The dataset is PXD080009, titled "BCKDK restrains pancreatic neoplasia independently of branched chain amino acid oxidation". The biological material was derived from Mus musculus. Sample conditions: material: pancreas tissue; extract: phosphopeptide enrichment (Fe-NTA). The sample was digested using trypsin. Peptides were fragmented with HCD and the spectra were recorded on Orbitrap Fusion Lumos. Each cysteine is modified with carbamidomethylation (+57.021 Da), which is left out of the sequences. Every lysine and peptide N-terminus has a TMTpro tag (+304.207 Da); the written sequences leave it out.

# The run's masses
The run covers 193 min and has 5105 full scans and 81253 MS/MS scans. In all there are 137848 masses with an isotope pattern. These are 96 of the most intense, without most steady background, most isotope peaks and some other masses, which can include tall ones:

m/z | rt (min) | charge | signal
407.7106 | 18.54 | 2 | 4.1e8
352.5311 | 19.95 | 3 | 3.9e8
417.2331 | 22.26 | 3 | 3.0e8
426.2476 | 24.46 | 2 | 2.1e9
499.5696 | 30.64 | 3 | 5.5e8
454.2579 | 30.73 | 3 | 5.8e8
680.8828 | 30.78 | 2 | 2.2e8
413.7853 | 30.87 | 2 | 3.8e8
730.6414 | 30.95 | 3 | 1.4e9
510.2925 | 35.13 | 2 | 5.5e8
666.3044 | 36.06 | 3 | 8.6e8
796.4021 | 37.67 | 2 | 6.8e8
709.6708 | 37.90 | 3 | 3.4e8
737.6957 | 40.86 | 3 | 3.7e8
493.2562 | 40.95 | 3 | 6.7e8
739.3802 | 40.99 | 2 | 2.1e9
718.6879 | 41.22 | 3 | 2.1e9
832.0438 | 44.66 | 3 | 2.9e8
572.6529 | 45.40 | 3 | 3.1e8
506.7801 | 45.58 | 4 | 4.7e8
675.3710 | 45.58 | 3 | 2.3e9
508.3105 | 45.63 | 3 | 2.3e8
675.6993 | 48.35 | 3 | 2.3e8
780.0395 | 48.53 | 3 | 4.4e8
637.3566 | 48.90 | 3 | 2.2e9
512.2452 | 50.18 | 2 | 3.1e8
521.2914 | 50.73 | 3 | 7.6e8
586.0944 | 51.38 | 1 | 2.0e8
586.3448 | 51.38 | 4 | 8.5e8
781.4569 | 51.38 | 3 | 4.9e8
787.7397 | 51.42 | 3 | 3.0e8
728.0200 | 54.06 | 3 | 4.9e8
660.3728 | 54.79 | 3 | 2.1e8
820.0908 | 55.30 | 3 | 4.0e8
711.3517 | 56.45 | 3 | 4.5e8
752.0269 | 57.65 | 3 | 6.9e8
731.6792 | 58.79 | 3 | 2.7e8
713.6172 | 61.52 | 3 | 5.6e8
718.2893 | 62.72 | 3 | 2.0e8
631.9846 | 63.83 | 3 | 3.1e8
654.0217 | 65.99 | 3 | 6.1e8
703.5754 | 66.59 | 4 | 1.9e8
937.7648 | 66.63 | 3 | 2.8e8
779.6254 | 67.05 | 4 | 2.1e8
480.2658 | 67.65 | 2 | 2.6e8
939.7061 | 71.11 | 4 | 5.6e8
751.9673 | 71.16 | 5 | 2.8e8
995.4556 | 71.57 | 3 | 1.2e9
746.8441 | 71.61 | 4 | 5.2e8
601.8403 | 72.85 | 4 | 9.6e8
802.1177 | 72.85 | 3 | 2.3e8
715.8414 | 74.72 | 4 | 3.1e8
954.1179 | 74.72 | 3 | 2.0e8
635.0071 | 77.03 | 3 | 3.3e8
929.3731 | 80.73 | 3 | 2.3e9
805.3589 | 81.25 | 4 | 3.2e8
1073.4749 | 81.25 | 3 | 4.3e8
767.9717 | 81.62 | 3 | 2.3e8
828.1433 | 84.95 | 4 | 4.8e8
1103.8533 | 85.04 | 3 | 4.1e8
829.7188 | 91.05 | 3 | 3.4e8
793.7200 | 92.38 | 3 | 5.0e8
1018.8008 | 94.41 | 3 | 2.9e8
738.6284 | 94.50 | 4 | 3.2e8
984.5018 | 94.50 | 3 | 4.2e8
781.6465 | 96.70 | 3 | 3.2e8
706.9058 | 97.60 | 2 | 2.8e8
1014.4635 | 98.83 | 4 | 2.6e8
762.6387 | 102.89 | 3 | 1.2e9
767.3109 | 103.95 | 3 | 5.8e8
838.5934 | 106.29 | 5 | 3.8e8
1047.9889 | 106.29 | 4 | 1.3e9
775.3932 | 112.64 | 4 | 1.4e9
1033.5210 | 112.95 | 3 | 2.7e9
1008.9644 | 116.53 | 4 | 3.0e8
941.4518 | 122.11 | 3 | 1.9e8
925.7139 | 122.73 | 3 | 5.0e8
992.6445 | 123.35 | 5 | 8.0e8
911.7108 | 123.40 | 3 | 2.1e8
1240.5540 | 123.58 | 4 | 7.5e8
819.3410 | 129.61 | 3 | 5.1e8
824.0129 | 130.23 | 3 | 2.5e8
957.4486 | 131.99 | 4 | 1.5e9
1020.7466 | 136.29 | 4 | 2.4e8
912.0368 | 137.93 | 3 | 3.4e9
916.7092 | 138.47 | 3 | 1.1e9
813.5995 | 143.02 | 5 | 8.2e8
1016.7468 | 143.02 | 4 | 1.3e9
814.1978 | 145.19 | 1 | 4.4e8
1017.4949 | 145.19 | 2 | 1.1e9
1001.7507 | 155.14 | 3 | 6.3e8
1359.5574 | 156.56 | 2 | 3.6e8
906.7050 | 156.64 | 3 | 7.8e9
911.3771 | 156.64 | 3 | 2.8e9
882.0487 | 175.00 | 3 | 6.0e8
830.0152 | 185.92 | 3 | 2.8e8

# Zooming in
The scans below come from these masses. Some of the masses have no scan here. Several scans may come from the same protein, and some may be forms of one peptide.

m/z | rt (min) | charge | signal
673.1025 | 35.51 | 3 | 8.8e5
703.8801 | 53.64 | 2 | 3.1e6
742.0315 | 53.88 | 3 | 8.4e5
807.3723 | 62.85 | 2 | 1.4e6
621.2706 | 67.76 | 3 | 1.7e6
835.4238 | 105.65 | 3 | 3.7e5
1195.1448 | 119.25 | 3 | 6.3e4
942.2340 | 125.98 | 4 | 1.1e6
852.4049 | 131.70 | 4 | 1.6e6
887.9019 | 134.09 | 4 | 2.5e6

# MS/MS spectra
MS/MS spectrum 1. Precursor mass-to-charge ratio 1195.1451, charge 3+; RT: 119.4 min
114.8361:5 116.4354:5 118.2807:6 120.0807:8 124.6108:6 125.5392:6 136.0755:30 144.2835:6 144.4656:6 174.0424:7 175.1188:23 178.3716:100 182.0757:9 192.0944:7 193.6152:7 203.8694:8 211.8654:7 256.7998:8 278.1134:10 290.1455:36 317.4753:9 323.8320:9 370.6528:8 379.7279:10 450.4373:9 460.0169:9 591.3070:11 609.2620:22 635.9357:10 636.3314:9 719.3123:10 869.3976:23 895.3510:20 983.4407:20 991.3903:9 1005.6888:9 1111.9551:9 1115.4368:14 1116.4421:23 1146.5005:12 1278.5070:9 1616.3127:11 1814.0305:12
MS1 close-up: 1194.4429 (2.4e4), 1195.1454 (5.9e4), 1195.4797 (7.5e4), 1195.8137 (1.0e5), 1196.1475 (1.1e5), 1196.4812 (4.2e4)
Candidates, best first: {"GGDGYDGGYGGFDDYGGYNNYGYGNDGFDDR": 0.90}
Protein: Heterogeneous nuclear ribonucleoprotein H3 (Hnrnph3, D3Z3N4)
Assigned peaks: y1 175.1188; y2 290.1455; y5 609.2620; y8 895.3510; y10 1115.4368; y11 1278.5070; b4 591.3070; b6 869.3976; b8 983.4407; b9 1146.5005; internal GGY 278.1134; imm(F) 120.0807; imm(Y) 136.0755

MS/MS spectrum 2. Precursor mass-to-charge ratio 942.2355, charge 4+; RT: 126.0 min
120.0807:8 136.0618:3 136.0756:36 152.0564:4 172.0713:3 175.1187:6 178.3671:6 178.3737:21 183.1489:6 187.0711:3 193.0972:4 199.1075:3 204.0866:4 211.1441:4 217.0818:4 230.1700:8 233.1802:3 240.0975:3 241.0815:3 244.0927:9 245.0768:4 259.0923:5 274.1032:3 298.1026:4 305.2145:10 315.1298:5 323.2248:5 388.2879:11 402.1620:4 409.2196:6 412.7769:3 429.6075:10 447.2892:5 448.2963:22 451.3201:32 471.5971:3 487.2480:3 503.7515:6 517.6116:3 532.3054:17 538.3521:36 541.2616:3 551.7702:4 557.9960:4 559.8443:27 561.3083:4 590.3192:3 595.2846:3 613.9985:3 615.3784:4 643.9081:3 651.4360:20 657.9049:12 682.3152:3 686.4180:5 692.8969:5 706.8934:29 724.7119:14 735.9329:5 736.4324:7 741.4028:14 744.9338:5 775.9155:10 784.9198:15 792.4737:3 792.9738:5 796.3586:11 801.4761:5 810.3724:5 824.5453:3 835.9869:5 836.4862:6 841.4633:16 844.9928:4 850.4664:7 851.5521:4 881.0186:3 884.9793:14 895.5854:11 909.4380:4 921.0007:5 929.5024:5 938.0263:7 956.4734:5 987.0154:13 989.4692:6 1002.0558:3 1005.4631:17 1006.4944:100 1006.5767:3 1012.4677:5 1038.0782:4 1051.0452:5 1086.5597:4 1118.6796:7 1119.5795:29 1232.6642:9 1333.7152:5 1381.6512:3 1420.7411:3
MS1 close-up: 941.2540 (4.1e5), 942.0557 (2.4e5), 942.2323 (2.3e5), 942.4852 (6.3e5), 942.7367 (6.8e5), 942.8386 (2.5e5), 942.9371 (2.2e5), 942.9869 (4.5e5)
Candidates, best first: {"SKAPGS(ph)PVSSLSADQASSSTLLPLNSGEFSR": 0.99}
Protein: Tether containing UBX domain for GLUT4 (Aspscr1, Q8VBT9)
Assigned peaks: y1 175.1187; y3 409.2196; y5 595.2846; y6 682.3152; y7 796.3586; y8 909.4380; y9 1006.4944; y9++ 503.7515; y10 1119.5795; y11 1232.6642; y12 1333.7152; y13 1420.7411; b2 824.5453; b2++ 412.7769; b3 895.5854; b3++ 448.2963; b8++ 706.8934; b11++ 850.4664; b13++ 929.5024; b14++ 987.0154; b15++ 1051.0452; b16++ 1086.5597; y9-NH3 989.4692; b6-H3PO4 1118.6796; b6-H3PO4++ 559.8443; b8-H3PO4++ 657.9049; b9-H2O++ 741.4028; b10-H3PO4++ 744.9338; b10-H2O++ 784.9198; b11-H3PO4++ 801.4761; b11-H2O++ 841.4633; b12-H3PO4++ 844.9928; b12-H2O++ 884.9793; b14-H3PO4++ 938.0263; b15-H3PO4++ 1002.0558; internal LP-CO 183.1489; internal AD 187.0711; internal LP 211.1441; internal DQ 244.0927; internal SAD 274.1032; internal ADQ 315.1298; internal SADQ 402.1620; imm(F) 120.0807; whole tag 305.2145

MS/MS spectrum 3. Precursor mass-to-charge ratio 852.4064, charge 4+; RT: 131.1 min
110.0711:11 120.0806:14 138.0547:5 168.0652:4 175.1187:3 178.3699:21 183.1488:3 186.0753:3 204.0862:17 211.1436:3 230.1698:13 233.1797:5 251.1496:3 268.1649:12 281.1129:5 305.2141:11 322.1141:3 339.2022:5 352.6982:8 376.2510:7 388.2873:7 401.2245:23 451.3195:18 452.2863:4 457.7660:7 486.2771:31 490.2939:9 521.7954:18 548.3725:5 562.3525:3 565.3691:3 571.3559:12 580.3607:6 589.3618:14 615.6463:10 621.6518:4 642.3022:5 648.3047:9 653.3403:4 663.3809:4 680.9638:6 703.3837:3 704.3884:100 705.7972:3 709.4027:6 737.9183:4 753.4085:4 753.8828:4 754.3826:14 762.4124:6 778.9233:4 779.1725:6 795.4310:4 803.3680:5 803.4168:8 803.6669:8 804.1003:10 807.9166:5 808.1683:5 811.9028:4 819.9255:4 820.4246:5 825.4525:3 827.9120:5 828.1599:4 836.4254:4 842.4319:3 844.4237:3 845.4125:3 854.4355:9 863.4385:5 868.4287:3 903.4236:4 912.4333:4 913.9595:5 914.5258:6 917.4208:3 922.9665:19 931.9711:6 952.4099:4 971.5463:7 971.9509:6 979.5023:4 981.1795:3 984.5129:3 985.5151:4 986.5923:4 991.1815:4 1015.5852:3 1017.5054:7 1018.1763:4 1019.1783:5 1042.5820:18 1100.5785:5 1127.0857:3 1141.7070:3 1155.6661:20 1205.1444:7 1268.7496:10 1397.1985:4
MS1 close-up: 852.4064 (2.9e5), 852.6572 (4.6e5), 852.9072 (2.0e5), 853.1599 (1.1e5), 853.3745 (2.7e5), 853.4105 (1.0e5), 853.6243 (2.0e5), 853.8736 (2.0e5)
Candidates, best first: {"ANVDPLGALIHS(ph)DS(ph)ES(ph)DKEEK": 0.98}
Protein: FMR1-interacting protein NUFIP1 (Nufip1, Q9QXX8)
Assigned peaks: y1 451.3195; y2 580.3607; y3 709.4027; y4 1141.7070; y4++ 571.3559; b1 376.2510; b2 490.2939; b3 589.3618; b4 704.3884; b6 914.5258; b7 971.5463; b8 1042.5820; b9 1155.6661; b10 1268.7496; b13++ 844.4237; y2-H2O 562.3525; y6-H3PO4++ 663.3809; y10-H3PO4++ 952.4099; b12-H3PO4++ 737.9183; b13-H3PO4++ 795.4310; parent-H3PO4++++ 827.9120; internal PLG 268.1649; internal PLGA 339.2022; internal PLGAL 452.2863; internal PLGALI 565.3691; imm(H) 110.0711; whole tag 305.2141; parent-H3PO4++++ 13C 828.1599

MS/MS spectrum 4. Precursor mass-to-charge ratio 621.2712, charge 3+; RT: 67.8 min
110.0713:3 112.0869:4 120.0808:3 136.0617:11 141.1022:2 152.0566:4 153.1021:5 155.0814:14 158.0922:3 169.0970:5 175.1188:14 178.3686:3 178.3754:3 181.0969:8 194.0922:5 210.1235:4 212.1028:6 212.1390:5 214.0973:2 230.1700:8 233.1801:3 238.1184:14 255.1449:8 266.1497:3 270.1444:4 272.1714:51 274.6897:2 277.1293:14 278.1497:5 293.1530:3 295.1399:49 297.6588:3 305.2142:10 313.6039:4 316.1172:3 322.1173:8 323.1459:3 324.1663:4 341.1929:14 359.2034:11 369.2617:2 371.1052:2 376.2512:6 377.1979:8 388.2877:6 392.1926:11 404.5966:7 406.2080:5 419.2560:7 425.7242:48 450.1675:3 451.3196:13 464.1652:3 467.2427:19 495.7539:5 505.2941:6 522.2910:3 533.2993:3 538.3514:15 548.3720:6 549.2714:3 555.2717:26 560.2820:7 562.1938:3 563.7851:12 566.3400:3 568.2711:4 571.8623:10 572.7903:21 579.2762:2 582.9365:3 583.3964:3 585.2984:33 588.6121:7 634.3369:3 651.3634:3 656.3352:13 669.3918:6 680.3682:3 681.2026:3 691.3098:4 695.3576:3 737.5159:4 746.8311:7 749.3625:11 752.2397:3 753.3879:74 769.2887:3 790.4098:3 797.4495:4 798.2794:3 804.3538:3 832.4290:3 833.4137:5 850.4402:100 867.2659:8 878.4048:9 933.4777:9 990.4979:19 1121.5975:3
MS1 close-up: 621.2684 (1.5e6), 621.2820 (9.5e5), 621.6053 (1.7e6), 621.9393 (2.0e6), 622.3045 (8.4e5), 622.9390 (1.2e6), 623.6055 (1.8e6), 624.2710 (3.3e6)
Candidates, best first: {"NNGYYCY(ph)RDPR": 0.80, "NNGYY(ph)CYRDPR": 0.20}
Protein: Int (I6LEP2)
Assigned peaks, taking the likeliest candidate: y1 175.1188; y2 272.1714; b1 419.2560; b2 533.2993; b4 753.3879; y1-NH3 158.0922; y2-NH3 255.1449; parent-H3PO4+++ 588.6121; imm(R-NH3) 112.0869; whole tag 305.2142

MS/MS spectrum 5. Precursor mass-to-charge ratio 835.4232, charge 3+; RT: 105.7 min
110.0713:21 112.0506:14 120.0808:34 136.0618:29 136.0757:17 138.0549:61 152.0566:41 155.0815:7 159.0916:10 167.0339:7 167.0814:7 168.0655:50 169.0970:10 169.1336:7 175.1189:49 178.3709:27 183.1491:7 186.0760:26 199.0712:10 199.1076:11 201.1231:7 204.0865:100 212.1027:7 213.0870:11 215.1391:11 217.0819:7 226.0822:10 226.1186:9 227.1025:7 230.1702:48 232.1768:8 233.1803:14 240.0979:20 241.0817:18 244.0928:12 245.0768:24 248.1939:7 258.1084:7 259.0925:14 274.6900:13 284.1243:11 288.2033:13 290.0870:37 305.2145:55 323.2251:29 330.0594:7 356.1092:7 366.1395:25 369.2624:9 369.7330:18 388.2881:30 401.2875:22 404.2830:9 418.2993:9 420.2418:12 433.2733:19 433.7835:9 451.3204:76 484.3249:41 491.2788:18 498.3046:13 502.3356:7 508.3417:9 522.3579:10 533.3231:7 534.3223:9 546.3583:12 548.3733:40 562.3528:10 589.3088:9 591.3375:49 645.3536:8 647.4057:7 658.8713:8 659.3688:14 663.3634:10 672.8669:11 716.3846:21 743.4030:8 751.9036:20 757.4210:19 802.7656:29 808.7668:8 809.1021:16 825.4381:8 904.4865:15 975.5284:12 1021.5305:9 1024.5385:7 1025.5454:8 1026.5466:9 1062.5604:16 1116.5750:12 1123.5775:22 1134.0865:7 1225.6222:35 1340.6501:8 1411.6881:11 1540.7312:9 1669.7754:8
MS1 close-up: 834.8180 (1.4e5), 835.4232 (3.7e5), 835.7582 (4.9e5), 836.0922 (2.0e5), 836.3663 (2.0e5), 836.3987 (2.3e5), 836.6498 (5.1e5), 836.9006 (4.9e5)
Candidates, best first: {"KEEADYSAFGT(ph)DTLIR": 0.85, "KEEADYSAFGTDT(ph)LIR": 0.15}
Protein: Partitioning defective 6 homolog beta (Pard6b, Q9JK83)
Assigned peaks, taking the likeliest candidate: y1 175.1189; y2 288.2033; y3 401.2875; y4 502.3356; b1++ 369.2624; b2++ 433.7835; b3++ 498.3046; b5++ 591.3375; b6++ 672.8669; b7++ 716.3846; b8++ 751.9036; b9++ 825.4381; y4-H2O 484.3249; y7-H3PO4 757.4210; y8-H3PO4 904.4865; y9-H3PO4 975.5284; y10-H3PO4 1062.5604; y11-H3PO4 1225.6222; y12-H3PO4 1340.6501; y13-H3PO4 1411.6881; y14-H3PO4 1540.7312; y15-H3PO4 1669.7754; parent-H3PO4+++ 802.7656; imm(F) 120.0808; imm(Y) 136.0757; whole tag 305.2145

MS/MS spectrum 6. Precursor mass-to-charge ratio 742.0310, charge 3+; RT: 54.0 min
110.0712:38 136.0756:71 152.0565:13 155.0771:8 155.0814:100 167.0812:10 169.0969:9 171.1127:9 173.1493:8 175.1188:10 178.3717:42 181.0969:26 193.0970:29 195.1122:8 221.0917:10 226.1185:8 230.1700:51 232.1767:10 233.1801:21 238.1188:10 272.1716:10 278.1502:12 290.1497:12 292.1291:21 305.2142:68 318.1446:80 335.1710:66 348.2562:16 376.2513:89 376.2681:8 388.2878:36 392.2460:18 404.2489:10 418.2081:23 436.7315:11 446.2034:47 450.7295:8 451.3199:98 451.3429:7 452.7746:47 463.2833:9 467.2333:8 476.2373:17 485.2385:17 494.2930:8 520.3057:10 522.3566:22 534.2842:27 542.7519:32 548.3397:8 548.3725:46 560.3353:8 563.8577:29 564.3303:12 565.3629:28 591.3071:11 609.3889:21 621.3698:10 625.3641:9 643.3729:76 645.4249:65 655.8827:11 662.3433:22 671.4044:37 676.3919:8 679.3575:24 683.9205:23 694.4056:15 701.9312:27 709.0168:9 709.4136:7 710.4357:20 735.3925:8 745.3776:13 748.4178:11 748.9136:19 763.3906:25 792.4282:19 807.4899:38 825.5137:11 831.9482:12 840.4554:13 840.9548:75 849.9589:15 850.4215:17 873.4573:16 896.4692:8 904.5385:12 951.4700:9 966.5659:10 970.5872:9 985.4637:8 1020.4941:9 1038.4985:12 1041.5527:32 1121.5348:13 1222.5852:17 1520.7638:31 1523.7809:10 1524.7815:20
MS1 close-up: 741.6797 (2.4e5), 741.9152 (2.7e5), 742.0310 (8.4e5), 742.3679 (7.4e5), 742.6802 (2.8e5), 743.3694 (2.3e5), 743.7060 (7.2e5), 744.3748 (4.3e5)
Candidates, best first: {"SATDGNTSTT(ph)PPTSAK": 0.80, "SATDGNTST(ph)TPPTSAK": 0.05}
Protein: Cullin-4B (Cul4b, A2A432)
Assigned peaks, taking the likeliest candidate: y1 451.3199; y2 522.3566; y3 609.3889; y4 710.4357; y5 807.4899; y5++ 404.2489; y6 904.5385; y6++ 452.7746; b1 392.2460; b2 463.2833; b3 564.3303; b4 679.3575; b6 850.4215; b7 951.4700; b8 1038.4985; y7-H3PO4++ 494.2930; b8-H2O 1020.4941; b9-H2O 1121.5348; b10-H3PO4 1222.5852; whole tag 305.2142

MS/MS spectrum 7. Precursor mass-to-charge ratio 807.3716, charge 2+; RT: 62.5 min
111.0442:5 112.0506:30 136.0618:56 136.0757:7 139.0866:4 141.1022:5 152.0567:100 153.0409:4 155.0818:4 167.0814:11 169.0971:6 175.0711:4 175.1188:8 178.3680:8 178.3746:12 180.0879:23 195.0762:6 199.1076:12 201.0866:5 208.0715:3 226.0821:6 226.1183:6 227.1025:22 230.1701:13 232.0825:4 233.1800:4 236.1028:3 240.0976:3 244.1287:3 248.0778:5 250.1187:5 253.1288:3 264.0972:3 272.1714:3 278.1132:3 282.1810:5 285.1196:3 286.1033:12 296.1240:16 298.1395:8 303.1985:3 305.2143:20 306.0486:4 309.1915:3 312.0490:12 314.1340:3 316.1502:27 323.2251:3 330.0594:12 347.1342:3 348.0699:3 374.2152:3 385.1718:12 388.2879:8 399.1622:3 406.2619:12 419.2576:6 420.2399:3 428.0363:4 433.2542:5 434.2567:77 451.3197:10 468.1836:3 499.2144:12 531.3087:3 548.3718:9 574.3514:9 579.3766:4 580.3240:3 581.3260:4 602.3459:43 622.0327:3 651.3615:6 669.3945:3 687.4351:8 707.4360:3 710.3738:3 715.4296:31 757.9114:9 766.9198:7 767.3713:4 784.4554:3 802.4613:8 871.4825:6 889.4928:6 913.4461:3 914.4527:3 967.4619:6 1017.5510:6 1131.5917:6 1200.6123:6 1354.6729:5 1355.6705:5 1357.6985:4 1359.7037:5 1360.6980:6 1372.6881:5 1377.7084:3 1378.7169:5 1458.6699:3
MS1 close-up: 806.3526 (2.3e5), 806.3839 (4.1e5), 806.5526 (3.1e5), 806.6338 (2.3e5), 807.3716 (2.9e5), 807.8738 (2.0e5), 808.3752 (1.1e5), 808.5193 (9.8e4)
Candidates, best first: unidentified

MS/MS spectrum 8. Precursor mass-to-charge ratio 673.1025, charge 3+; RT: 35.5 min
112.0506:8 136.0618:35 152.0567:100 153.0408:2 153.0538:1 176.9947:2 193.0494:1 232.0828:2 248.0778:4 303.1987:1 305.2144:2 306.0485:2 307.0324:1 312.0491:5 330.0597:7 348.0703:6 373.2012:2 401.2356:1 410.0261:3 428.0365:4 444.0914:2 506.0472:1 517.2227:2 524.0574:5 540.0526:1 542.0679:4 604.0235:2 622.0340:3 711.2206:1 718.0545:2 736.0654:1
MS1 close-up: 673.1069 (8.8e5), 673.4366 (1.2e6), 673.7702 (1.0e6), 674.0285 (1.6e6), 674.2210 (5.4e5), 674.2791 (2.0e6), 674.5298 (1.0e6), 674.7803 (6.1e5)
Candidates, best first: not identified

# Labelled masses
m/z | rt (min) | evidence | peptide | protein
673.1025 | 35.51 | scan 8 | unknown | -
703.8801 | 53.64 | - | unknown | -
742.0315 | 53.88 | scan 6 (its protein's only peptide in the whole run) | SATDGNTSTT(ph)PPTSAK (site uncertain) | Cul4b (rests on one peptide)
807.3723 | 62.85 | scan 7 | unknown | -
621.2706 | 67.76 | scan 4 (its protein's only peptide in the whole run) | NNGYYCY(ph)RDPR (site uncertain) | Int (I6LEP2) (rests on one peptide)
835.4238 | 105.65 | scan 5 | KEEADYSAFGT(ph)DTLIR (site uncertain) | Pard6b
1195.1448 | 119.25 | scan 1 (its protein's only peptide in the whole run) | GGDGYDGGYGGFDDYGGYNNYGYGNDGFDDR | Hnrnph3 (rests on one peptide)
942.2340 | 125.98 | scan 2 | SKAPGS(ph)PVSSLSADQASSSTLLPLNSGEFSR | Aspscr1
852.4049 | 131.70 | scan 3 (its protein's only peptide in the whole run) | ANVDPLGALIHS(ph)DS(ph)ES(ph)DKEEK | Nufip1 (rests on one peptide)
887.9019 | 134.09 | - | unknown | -